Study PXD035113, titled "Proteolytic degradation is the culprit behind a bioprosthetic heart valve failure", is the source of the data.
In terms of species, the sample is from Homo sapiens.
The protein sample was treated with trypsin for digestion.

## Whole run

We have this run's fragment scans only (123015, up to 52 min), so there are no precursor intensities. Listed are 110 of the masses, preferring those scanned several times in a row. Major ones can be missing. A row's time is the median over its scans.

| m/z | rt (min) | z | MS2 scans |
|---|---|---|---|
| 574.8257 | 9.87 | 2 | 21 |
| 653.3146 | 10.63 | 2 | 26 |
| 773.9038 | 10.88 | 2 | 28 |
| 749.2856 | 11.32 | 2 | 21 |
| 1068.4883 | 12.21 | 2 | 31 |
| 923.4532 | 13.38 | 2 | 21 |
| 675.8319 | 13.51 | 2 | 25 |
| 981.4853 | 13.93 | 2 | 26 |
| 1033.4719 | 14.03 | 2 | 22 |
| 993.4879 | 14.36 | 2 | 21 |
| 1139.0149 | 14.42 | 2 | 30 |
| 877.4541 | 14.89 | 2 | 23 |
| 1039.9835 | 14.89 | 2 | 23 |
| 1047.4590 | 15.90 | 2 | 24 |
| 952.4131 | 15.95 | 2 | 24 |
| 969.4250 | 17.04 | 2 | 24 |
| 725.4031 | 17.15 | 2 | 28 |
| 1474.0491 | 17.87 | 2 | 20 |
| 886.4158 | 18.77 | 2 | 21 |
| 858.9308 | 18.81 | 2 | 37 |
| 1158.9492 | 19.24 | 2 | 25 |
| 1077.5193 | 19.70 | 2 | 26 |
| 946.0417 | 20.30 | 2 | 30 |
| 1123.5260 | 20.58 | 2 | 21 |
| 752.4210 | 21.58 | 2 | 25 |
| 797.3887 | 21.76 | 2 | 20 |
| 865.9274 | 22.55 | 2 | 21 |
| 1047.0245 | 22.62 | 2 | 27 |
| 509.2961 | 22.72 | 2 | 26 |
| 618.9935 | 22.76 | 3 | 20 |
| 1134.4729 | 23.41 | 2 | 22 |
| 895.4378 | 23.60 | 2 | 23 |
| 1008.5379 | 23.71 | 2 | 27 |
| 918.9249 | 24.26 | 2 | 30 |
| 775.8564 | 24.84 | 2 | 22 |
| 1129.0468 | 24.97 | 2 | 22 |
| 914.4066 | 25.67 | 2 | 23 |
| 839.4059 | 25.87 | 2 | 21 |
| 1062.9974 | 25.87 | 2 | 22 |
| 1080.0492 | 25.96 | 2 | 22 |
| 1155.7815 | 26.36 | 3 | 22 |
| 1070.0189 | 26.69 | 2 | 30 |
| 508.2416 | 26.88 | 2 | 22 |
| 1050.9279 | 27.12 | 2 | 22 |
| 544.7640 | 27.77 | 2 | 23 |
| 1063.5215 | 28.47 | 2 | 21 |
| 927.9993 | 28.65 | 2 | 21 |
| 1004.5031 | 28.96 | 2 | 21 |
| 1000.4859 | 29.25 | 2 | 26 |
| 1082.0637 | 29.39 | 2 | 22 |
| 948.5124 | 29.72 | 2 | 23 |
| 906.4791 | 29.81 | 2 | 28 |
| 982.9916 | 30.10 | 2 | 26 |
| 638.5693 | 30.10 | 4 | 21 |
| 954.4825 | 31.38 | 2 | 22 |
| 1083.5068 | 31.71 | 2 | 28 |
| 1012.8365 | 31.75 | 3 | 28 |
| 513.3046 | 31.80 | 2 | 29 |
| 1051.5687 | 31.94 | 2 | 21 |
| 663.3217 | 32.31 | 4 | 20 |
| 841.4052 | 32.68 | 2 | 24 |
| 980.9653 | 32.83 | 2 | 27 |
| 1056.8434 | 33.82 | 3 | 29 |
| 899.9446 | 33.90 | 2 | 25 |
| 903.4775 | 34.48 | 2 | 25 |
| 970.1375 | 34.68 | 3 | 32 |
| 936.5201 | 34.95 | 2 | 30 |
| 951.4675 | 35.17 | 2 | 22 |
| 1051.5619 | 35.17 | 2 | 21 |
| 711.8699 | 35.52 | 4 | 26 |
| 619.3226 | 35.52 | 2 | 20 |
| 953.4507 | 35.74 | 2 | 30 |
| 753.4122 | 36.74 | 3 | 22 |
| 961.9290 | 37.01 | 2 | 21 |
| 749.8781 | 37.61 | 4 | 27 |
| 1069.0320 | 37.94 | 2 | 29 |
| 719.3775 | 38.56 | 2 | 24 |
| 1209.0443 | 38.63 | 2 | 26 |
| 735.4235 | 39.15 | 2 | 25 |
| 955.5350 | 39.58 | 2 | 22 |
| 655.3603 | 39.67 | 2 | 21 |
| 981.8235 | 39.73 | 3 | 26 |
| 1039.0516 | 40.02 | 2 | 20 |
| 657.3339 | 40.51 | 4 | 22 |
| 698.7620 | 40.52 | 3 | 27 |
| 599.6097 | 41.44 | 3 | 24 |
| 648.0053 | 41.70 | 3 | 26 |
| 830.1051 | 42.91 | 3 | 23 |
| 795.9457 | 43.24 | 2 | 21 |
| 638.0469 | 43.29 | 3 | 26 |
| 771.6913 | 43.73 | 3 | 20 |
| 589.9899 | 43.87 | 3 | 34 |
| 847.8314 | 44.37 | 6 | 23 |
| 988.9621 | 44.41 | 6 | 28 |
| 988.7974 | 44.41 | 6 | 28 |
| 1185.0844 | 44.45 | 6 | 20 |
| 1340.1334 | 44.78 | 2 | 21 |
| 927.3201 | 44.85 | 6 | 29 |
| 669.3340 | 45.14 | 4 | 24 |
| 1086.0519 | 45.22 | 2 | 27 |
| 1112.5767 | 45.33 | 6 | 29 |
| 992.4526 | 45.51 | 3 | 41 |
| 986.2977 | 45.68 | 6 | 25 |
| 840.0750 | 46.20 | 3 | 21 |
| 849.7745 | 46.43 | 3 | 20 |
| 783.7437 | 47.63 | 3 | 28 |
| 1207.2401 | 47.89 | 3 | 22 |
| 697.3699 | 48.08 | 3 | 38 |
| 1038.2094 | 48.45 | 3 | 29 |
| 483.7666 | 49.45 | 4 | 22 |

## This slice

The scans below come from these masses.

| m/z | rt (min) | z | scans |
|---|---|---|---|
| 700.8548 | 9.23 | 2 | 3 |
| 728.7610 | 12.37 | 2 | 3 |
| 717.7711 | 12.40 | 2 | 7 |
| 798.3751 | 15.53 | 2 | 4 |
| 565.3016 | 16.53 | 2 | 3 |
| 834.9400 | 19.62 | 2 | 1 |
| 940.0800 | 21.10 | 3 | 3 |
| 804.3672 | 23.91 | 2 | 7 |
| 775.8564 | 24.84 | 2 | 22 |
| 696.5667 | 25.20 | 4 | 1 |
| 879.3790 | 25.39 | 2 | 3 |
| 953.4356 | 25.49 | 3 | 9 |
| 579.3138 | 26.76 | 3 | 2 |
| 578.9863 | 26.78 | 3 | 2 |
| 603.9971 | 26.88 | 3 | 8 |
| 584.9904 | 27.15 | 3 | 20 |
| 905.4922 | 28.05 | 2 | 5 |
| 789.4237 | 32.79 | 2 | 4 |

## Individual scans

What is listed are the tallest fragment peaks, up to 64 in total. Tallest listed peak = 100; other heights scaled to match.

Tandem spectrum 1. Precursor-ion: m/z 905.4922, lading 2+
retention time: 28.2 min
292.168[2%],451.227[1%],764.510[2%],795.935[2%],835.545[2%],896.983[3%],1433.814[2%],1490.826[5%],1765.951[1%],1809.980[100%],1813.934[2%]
Explained peaks: 764.510 (y6); 835.545 (y7); 1433.814 (y12); 1490.826 (y13); 292.168 (a2); 896.983 (parent-NH3^2+); 1809.980 (parent)
Match: [Carbamidomethyl]-YVGGQEHFAHLLILR (confidence 0.35)

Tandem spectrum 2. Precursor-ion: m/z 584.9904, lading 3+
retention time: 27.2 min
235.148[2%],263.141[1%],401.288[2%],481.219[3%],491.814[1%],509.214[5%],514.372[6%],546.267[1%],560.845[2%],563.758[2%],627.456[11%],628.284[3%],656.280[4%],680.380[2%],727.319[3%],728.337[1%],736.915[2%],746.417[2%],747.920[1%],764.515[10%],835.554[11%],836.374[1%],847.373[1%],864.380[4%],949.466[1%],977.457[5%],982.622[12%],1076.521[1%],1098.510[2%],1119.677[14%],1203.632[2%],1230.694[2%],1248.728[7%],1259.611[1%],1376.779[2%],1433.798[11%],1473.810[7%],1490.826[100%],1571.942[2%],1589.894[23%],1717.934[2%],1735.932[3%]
Explained peaks: 401.288 (y3); 514.372 (y4); 627.456 (y5); 764.515 (y6); 835.554 (y7); 982.622 (y8); 491.814 (y8^2+); 1119.677 (y9); 1248.728 (y10); 1376.779 (y11); 1433.798 (y12); 1490.826 (y13); 1589.894 (y14); 263.141 (b2); 563.758 (b10^2+); 680.380 (y11-NH3^2+); 1473.810 (y13-NH3); 736.915 (y13-H2O^2+)
Match: YVGGQEHFAHLLILR (confidence 0.99)

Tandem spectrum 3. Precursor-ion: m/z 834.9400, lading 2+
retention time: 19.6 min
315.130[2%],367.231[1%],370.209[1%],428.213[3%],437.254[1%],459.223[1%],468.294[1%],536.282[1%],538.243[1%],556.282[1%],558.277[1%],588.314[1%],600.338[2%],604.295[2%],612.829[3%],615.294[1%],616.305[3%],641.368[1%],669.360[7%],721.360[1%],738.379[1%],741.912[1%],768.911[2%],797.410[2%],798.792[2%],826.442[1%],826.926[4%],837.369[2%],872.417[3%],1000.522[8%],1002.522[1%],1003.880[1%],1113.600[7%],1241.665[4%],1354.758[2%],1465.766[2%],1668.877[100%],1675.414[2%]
Explained peaks: 615.294 (y4); 872.417 (y7); 1000.522 (y8); 1113.600 (y9); 1241.665 (y10); 1354.758 (y11); 741.912 (y12^2+); 315.130 (b3); 428.213 (b4); 556.282 (b5); 669.360 (b6); 797.410 (y6-H2O); 612.829 (y10-NH3^2+); 1465.766 (y12-NH3); 826.442 (parent-NH3^2+); 1668.877 (parent); 370.209 (internal QIQ)
Match: GEQIQLKGTVYNYR (confidence 0.99)

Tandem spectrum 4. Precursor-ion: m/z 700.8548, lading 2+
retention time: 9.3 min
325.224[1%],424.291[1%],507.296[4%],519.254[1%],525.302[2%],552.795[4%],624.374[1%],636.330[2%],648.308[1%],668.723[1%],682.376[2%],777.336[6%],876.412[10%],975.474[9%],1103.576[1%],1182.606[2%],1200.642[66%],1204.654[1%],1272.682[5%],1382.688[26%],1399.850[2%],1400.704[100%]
Explained peaks: 519.254 (y4); 777.336 (y6); 876.412 (y7); 975.474 (y8); 1103.576 (y9); 1200.642 (y10); 636.330 (y11^2+); 525.302 (b5); 624.374 (b6); 1182.606 (y10-H2O); 507.296 (b5-H2O); 1400.704 (parent); 325.224 (internal PKV); 424.291 (internal PKVV); 682.376 (internal PKVVEE)
Match: EAPKVVEEQESR (confidence 0.99)

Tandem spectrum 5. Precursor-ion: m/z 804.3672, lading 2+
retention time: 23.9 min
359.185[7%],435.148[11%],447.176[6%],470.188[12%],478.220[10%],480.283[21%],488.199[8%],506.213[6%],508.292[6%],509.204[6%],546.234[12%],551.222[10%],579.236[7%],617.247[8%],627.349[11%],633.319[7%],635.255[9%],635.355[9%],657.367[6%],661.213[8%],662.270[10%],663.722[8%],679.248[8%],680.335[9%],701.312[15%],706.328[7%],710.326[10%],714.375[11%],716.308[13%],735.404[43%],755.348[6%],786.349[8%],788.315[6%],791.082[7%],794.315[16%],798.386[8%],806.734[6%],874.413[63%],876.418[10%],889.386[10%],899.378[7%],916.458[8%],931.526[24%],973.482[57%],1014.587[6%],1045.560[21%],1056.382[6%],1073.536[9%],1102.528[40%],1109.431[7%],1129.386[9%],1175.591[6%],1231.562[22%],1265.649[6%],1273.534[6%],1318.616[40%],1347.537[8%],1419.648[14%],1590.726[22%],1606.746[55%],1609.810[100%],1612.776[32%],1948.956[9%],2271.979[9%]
Explained peaks: nothing assigned
Match: not identified

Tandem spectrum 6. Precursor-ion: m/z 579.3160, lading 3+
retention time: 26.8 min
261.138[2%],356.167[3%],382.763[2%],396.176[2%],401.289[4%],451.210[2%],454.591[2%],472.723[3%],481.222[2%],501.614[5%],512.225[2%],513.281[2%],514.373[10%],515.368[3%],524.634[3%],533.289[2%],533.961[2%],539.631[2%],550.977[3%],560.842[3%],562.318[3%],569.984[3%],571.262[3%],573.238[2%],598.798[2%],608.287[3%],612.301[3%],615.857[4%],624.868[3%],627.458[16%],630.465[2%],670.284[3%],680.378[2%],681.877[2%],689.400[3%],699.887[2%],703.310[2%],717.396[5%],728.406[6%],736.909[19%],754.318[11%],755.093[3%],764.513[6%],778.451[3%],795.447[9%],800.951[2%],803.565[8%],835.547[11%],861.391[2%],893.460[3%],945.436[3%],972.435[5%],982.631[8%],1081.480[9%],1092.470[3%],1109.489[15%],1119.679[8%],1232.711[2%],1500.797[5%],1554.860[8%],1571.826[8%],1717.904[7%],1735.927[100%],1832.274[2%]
Explained peaks: nothing assigned
Match: no reliable match

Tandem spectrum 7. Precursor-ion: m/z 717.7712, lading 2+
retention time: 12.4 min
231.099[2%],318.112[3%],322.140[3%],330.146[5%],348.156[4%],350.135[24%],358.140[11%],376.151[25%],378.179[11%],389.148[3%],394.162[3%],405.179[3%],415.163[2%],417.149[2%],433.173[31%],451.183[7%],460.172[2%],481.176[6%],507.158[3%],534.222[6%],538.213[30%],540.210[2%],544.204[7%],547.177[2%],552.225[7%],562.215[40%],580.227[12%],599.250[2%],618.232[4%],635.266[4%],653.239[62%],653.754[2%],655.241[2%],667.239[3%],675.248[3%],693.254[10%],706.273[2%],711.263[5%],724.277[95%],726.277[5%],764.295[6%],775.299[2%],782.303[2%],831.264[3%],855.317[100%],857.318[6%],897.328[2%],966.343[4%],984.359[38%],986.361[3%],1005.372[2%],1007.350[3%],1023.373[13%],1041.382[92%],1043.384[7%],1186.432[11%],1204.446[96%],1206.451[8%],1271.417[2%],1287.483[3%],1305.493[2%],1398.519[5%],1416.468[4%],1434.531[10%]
Explained peaks: 378.179 (y3); 538.213 (y4); 653.239 (y5); 724.277 (y6); 855.317 (y7); 984.359 (y8); 1041.382 (y9); 1204.446 (y10); 1305.493 (y11); 231.099 (b2); 394.162 (b3); 451.183 (b4); 580.227 (b5); 711.263 (b6); 782.303 (b7); 897.328 (b8); 966.343 (y8-H2O); 1023.373 (y9-H2O); 1186.432 (y10-H2O); 1287.483 (y11-H2O); 376.151 (b3-H2O); 433.173 (b4-H2O); 562.215 (b5-H2O); 693.254 (b6-H2O); 764.295 (b7-H2O); 1434.531 (parent); 318.112 (internal GEM); 322.140 (internal TYG); 350.135 (internal YGE); 389.148 (internal GEMA); 481.176 (internal YGEM)
Match: ETYGEMADC[Carbamidomethyl]C[Carbamidomethyl]AK (confidence 0.99)

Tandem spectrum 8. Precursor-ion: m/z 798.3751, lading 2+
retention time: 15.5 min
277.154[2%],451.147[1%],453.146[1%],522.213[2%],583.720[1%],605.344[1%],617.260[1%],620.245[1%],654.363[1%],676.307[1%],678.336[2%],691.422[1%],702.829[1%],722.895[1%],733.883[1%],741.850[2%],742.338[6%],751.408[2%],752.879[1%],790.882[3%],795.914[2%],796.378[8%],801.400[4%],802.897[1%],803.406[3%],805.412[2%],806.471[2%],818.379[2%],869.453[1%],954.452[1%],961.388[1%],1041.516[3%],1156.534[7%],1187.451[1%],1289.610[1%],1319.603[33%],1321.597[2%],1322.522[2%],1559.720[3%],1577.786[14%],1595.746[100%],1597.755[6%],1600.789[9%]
Explained peaks: 869.453 (y7); 1041.516 (y9); 1156.534 (y10); 1319.603 (y11); 277.154 (b2); 954.452 (b8); 1289.610 (b11); 1595.746 (parent); 451.147 (internal YN[Deamidated]GD)
Match: IYYN[Deamidated]GDKVTYAC[Carbamidomethyl]K (confidence 0.98)

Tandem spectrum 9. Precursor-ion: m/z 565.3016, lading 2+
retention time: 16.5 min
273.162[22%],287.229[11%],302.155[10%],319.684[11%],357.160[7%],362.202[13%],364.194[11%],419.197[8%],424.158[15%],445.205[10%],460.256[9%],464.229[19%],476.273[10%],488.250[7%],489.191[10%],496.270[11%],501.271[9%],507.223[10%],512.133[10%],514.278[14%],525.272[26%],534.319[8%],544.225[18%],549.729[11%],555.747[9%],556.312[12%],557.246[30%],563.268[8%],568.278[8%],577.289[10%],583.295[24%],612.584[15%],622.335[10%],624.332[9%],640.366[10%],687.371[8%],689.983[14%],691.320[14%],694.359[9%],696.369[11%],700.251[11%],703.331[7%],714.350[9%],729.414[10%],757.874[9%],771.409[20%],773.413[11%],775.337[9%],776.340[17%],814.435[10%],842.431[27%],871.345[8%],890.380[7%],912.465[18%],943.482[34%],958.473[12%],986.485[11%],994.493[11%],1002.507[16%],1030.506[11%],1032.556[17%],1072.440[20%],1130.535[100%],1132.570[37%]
Explained peaks: 362.202 (y3); 525.272 (y4); 624.332 (y5); 771.409 (y6); 842.431 (y7); 943.482 (y8); 1030.506 (y9); 488.250 (b5-H2O)
Match: VSTAFVYTKN (confidence 0.99)

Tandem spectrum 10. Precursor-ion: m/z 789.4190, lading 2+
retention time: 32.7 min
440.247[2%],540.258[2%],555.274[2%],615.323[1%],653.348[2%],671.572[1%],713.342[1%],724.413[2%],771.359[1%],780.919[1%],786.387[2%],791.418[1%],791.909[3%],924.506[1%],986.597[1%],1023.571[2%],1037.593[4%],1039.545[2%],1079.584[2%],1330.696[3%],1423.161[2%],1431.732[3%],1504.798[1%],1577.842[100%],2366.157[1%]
Explained peaks: 540.258 (y4); 653.348 (y5); 924.506 (y8); 1023.571 (y9); 440.247 (b3); 555.274 (b4); 1330.696 (b11); 1431.732 (b12); 780.919 (parent-NH3^2+); 1577.842 (parent)
Match: RPWN[Deamidated]VASLIYETK (confidence 0.90)

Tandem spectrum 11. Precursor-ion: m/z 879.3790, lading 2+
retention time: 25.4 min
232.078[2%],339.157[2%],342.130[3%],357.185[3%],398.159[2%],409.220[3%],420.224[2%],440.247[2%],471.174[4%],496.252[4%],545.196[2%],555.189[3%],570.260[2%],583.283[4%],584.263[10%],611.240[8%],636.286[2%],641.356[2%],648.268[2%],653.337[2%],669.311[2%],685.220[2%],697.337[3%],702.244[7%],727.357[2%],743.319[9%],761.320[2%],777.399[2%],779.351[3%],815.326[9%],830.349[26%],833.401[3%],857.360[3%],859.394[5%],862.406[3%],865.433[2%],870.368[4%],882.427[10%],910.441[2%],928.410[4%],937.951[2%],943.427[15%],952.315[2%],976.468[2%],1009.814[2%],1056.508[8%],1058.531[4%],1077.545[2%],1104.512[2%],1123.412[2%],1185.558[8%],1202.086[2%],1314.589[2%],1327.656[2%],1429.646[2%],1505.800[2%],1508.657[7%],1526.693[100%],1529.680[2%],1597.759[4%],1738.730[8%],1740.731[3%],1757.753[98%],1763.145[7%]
Explained peaks: 409.220 (y3); 496.252 (y4); 583.283 (y5); 743.319 (y6); 830.349 (y7); 943.427 (y8); 1056.508 (y9); 1185.558 (y10); 1314.589 (y11); 1429.646 (y12); 1526.693 (y13); 232.078 (b2); 702.244 (b6); 815.326 (b7); 928.410 (b8); 1508.657 (y13-H2O); 555.189 (b5-H2O); 870.368 (parent-H2O^2+); 1757.753 (parent); 342.130 (internal PDE); 471.174 (internal PDEE); 697.337 (internal PDEELL)
Match: C[Carbamidomethyl]APDEELLSC[Carbamidomethyl]SSFSR (confidence 0.99)

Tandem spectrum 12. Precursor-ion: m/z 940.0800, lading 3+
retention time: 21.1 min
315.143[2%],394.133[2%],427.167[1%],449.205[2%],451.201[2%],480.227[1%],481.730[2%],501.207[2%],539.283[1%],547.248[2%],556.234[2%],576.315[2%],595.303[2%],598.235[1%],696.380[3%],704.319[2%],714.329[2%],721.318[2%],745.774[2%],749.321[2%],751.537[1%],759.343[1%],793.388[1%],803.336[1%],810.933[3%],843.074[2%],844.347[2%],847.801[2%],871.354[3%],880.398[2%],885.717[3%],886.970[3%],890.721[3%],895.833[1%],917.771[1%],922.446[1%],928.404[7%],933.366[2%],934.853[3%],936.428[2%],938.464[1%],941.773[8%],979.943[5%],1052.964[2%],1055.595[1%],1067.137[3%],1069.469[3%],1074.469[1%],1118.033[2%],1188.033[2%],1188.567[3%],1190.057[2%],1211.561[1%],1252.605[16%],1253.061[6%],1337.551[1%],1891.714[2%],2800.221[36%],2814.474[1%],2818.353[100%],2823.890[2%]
Explained peaks: 539.283 (y4); 1052.964 (y17^2+); 1188.033 (y20^2+); 315.143 (b2); 501.207 (b4); 714.329 (b6); 427.167 (b3-NH3); 844.347 (b7-NH3)
Match: WQEGNVFSC[Carbamidomethyl]SVM[Oxidation]HEALHNHYTQK (confidence 0.50); WQQ[Deamidated]GNVFSC[Carbamidomethyl]SVM[Oxidation]HEALHNHYTQK (confidence 0.05)
The fragments do not clearly separate these candidates.

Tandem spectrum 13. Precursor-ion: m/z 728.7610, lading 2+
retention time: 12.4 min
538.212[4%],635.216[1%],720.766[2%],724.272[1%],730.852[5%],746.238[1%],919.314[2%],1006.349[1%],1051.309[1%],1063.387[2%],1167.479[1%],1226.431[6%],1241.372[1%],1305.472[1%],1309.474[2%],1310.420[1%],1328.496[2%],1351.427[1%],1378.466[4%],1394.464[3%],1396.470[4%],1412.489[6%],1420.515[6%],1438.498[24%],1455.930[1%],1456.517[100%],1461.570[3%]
Explained peaks: 538.212 (y4); 724.272 (y6); 1305.472 (y11); 919.314 (b8); 1310.420 (b11); 635.216 (y5-H2O); 1456.517 (parent)
Match: ETYGEMADC[Carbamidomethyl]C[Carbamidomethyl]AK and a sodium ion in place of a proton (+21.982 Da), position not fixed by the fragments (confidence 0.40)

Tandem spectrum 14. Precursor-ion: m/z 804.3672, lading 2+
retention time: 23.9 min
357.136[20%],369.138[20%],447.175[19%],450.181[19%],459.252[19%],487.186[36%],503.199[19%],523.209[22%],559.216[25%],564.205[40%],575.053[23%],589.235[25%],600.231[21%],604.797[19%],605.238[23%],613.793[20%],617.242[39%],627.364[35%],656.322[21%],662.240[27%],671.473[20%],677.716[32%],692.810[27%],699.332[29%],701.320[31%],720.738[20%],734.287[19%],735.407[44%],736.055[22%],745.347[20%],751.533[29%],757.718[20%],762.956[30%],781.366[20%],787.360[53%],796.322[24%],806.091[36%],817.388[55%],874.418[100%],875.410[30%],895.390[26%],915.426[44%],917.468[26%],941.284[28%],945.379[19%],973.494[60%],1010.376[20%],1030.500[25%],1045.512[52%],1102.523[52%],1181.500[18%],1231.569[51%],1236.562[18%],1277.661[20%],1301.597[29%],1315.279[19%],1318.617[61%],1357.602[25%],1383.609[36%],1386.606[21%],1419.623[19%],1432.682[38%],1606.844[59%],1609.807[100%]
Explained peaks: 874.418 (y6); 973.494 (y7); 1102.523 (y8); 1231.569 (y9); 1318.617 (y10); 1419.623 (y11); 1301.597 (y10-NH3); 701.320 (y11-H2O^2+); 617.242 (b6-H2O); 1386.606 (b12-H2O); 447.175 (internal TSEE)
Match: TSTSEEVC[Carbamidomethyl]SFYLK[Carbamidomethyl] (confidence 0.25)

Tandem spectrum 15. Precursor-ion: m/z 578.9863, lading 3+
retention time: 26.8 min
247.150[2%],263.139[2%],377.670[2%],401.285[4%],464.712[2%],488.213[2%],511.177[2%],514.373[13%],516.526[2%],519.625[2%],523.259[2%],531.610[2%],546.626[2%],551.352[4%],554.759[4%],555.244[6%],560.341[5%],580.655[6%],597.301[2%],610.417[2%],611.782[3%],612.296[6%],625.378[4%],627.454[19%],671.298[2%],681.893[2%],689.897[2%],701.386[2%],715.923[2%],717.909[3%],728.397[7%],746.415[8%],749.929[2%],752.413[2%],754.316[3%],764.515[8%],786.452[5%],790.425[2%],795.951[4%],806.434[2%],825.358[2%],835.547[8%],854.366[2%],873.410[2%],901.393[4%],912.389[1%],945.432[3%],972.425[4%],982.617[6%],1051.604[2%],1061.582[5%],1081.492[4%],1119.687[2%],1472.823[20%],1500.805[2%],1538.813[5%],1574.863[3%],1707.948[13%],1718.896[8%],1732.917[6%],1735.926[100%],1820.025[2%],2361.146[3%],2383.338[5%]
Relative to scan 2, this peptide measures about 18.01 Da lighter. Shared peaks include that scan's b2, y3, y4, y5, y6, y7, y8 and y9. Moved by the same mass, divided by the ion's charge: scan 2's b10^2+ to 554.759, y13 to 1472.823.
Explained peaks: 401.285 (y3); 514.373 (y4); 627.454 (y5); 764.515 (y6); 835.547 (y7); 982.617 (y8); 1119.687 (y9); 560.341 (y9^2+); 1472.823 (y13); 786.452 (y14^2+); 263.139 (b2); 554.759 (b10^2+); 610.417 (y5-NH3); 728.397 (y13-NH3^2+); 488.213 (b5-NH3)
Match: YVGGQE[Dehydrated]HFAHLLILR (confidence 0.90)

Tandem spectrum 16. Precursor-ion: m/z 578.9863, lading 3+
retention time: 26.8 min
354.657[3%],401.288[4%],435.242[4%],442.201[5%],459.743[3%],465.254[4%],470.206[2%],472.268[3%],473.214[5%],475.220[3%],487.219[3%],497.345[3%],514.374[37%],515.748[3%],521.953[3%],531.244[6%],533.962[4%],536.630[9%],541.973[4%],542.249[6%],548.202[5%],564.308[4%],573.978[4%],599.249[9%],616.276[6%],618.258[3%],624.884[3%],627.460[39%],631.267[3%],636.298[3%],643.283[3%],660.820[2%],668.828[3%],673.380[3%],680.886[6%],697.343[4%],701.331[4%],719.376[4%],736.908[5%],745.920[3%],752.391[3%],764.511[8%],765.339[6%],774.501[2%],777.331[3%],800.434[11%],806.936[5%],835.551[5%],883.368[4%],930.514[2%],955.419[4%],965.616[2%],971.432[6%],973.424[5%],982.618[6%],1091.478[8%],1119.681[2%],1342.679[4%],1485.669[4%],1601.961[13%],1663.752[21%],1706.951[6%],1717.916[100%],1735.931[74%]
Same precursor as scan 15 and at about the same time. Shared peaks include scan 15's y3, y4, y5, y6, y7, y8 and y9.
Explained peaks: 401.288 (y3); 514.374 (y4); 627.460 (y5); 764.511 (y6); 835.551 (y7); 982.618 (y8); 1119.681 (y9); 736.908 (y13^2+); 616.276 (b6); 971.432 (b9); 497.345 (y4-NH3); 599.249 (b6-NH3); 883.368 (b8-NH3); 1091.478 (b10-NH3)
Match: YVGGQE[Dehydrated]HFAHLLILR (confidence 0.70)

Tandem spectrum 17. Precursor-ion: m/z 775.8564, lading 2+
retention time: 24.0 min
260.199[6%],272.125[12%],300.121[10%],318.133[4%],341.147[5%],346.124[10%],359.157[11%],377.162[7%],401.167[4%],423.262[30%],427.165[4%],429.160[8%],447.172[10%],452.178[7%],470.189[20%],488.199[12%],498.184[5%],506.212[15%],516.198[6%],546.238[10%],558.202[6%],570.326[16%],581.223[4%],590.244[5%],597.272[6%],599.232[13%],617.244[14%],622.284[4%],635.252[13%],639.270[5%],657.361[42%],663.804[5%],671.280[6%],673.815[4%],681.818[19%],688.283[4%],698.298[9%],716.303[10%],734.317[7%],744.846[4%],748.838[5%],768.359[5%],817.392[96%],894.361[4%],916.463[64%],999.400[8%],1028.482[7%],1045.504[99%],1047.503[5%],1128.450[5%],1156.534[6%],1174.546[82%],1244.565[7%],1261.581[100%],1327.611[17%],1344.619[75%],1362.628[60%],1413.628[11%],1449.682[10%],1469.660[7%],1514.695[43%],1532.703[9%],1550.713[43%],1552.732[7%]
Explained peaks: 260.199 (y2); 423.262 (y3); 570.326 (y4); 657.361 (y5); 817.392 (y6); 916.463 (y7); 1045.504 (y8); 1174.546 (y9); 1261.581 (y10); 1362.628 (y11); 681.818 (y11^2+); 377.162 (b4); 506.212 (b5); 635.252 (b6); 734.317 (b7); 894.361 (b8); 1128.450 (b10); 1028.482 (y8-NH3); 1156.534 (y9-H2O); 1244.565 (y10-NH3); 622.284 (y10-H2O^2+); 1344.619 (y11-H2O); 272.125 (b3-H2O); 359.157 (b4-H2O); 488.199 (b5-H2O); 617.244 (b6-H2O); 716.303 (b7-H2O); 1550.713 (parent); 300.121 (internal TSE-H2O); 318.133 (internal TSE); 346.124 (internal SEE); 447.172 (internal TSEE); 558.202 (internal C[Carbamidomethyl]SFY)
Match: TSTSEEVC[Carbamidomethyl]SFYLK (confidence 0.99)

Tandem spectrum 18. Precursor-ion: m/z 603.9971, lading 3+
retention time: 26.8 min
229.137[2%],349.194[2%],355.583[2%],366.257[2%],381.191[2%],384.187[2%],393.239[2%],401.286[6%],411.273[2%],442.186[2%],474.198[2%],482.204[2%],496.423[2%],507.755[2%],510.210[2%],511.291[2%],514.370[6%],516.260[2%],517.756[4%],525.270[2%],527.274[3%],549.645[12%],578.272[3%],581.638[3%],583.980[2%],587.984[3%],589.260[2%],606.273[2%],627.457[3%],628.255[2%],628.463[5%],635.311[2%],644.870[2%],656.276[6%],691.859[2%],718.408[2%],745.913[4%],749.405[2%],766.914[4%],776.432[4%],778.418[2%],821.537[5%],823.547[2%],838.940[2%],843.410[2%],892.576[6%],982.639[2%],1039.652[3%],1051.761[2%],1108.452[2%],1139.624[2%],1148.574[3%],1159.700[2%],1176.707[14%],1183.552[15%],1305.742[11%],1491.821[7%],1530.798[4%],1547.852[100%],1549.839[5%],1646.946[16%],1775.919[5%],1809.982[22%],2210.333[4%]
Compared with scan 2, the neutral mass is about 57.02 Da heavier. The peaks in common include scan 2's y3, y4 and y5. Moved by the same mass: scan 2's y6 to 821.537, y7 to 892.576, y8 to 1039.652, y9 to 1176.707, y10 to 1305.742.
Explained peaks: 401.286 (y3); 514.370 (y4); 627.457 (y5); 821.537 (y6); 411.273 (y6^2+); 892.576 (y7); 1039.652 (y8); 1176.707 (y9); 1305.742 (y10); 745.913 (y12^2+); 1547.852 (y13); 549.645 (y14^3+); 644.870 (y10-NH3^2+); 1530.798 (y13-NH3); 1809.982 (parent)
Match: YVGGQEHFAH[Carbamidomethyl]LLILR (confidence 0.90)

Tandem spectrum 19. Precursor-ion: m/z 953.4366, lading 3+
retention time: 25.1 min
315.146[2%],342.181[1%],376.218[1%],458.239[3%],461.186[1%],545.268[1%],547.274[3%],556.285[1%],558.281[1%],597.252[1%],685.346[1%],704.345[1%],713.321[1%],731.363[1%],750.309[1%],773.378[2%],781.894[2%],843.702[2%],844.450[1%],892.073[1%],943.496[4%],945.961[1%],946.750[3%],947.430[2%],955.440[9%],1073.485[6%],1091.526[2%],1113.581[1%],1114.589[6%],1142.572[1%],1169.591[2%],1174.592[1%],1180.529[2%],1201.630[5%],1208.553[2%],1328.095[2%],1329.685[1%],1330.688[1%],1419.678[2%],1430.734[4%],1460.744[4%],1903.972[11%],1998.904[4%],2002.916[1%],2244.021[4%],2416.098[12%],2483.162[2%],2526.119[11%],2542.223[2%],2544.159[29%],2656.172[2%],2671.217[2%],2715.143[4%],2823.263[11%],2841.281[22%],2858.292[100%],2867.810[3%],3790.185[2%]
Explained peaks: 376.218 (y3); 556.285 (y9^2+); 1998.904 (y16); 1073.485 (y17^2+); 2416.098 (y20); 1208.553 (y20^2+); 2544.159 (y21); 315.146 (b2); 1328.095 (y22-NH3^2+); 2858.292 (parent)
Match: WQQGNVFSC[Carbamidomethyl]SVMH[Carbamidomethyl]EALHNHYTQK (confidence 0.15); WQQGNVFSC[Carbamidomethyl]SVM[Carbamidomethyl]HEALHNHYTQK (confidence 0.10); WQQGNVFSC[Carbamidomethyl]SVMHE[Carbamidomethyl]ALHNHYTQK (confidence 0.05)
The doubt is over which residue is modified.

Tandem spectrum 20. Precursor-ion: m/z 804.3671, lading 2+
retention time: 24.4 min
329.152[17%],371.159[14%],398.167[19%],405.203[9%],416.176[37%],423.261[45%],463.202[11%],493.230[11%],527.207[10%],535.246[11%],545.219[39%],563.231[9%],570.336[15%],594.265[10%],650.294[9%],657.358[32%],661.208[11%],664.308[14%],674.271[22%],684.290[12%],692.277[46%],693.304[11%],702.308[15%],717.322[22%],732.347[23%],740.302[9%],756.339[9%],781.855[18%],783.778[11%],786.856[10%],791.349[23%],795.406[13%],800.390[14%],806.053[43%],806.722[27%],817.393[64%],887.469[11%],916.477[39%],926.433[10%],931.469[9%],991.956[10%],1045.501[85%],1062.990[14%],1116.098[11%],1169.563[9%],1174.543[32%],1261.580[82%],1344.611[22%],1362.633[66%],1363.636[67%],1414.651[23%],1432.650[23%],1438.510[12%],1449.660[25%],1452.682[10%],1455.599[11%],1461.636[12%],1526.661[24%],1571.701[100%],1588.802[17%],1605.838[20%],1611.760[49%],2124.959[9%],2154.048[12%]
Against scan 17, this peptide measures about 57.02 Da heavier. The peaks in common include scan 17's y4, y5, y6, y7, y8, y9, y10 and y11. Shifted by that mass: that scan's b5 to 563.231, b6 to 692.277, b7 to 791.349.
Explained peaks: 423.261 (y3); 570.336 (y4); 657.358 (y5); 817.393 (y6); 916.477 (y7); 1045.501 (y8); 1174.543 (y9); 1261.580 (y10); 1362.633 (y11); 1449.660 (y12); 563.231 (b5); 692.277 (b6); 791.349 (b7); 1461.636 (b12); 1344.611 (y11-H2O); 1432.650 (y12-NH3); 329.152 (b3-H2O); 416.176 (b4-H2O); 545.219 (b5-H2O); 674.271 (b6-H2O); 1363.636 (y11 13C)
Match: [Carbamidomethyl]-TSTSEEVC[Carbamidomethyl]SFYLK (confidence 0.85)

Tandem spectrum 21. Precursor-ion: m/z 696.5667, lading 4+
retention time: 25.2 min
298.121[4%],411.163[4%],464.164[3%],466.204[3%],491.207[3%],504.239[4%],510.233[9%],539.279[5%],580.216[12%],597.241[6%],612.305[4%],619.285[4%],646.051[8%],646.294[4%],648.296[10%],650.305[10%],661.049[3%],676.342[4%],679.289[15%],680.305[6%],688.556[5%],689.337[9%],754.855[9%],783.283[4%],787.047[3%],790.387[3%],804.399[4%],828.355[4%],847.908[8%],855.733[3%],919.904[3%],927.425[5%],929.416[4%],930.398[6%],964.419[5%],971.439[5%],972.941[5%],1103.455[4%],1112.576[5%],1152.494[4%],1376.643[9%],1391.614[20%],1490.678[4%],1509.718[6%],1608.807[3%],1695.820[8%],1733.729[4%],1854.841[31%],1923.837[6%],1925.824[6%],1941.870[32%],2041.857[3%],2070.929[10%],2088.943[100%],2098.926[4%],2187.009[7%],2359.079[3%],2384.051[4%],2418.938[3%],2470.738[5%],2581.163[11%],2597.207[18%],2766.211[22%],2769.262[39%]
Explained peaks: nothing assigned
Match: unidentified

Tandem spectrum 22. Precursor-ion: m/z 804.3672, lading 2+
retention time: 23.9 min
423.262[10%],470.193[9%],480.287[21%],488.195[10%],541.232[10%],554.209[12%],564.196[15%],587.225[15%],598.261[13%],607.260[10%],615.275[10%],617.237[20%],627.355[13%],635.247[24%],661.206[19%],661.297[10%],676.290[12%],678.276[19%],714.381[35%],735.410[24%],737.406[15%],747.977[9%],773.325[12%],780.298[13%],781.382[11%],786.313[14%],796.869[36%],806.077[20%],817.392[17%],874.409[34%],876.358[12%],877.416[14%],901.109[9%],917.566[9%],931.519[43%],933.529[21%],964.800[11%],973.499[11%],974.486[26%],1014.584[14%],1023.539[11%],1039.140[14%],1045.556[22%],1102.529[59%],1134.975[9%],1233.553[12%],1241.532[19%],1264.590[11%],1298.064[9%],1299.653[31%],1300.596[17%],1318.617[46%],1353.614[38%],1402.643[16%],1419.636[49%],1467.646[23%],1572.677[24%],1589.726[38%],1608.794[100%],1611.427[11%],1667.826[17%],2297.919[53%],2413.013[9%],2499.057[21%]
Explained peaks: nothing assigned
Match: unidentified

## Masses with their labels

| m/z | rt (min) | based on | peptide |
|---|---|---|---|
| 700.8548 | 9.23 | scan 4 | EAPKVVEEQESR |
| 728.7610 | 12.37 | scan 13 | ETYGEMADC[Carbamidomethyl]C[Carbamidomethyl]AK and a sodium ion in place of a proton (+21.982 Da), position not fixed by the fragments (only a guess) |
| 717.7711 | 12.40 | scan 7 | ETYGEMADC[Carbamidomethyl]C[Carbamidomethyl]AK |
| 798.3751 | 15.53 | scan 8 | IYYN[Deamidated]GDKVTYAC[Carbamidomethyl]K |
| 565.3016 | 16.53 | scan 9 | VSTAFVYTKN |
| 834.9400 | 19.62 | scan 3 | GEQIQLKGTVYNYR |
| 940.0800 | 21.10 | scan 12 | WQEGNVFSC[Carbamidomethyl]SVM[Oxidation]HEALHNHYTQK (uncertain) |
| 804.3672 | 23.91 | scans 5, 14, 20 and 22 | [Carbamidomethyl]-TSTSEEVC[Carbamidomethyl]SFYLK |
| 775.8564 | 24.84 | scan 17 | TSTSEEVC[Carbamidomethyl]SFYLK |
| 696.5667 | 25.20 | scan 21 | no label |
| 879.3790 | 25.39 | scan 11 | C[Carbamidomethyl]APDEELLSC[Carbamidomethyl]SSFSR |
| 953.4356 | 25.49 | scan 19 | WQQGNVFSC[Carbamidomethyl]SVMH[Carbamidomethyl]EALHNHYTQK (only a guess) |
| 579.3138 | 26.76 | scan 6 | no label |
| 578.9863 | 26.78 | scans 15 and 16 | YVGGQE[Dehydrated]HFAHLLILR |
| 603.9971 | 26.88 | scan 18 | YVGGQEHFAH[Carbamidomethyl]LLILR |
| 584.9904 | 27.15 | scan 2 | YVGGQEHFAHLLILR |
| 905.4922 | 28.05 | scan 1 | [Carbamidomethyl]-YVGGQEHFAHLLILR (only a guess) |
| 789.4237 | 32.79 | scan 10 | RPWN[Deamidated]VASLIYETK |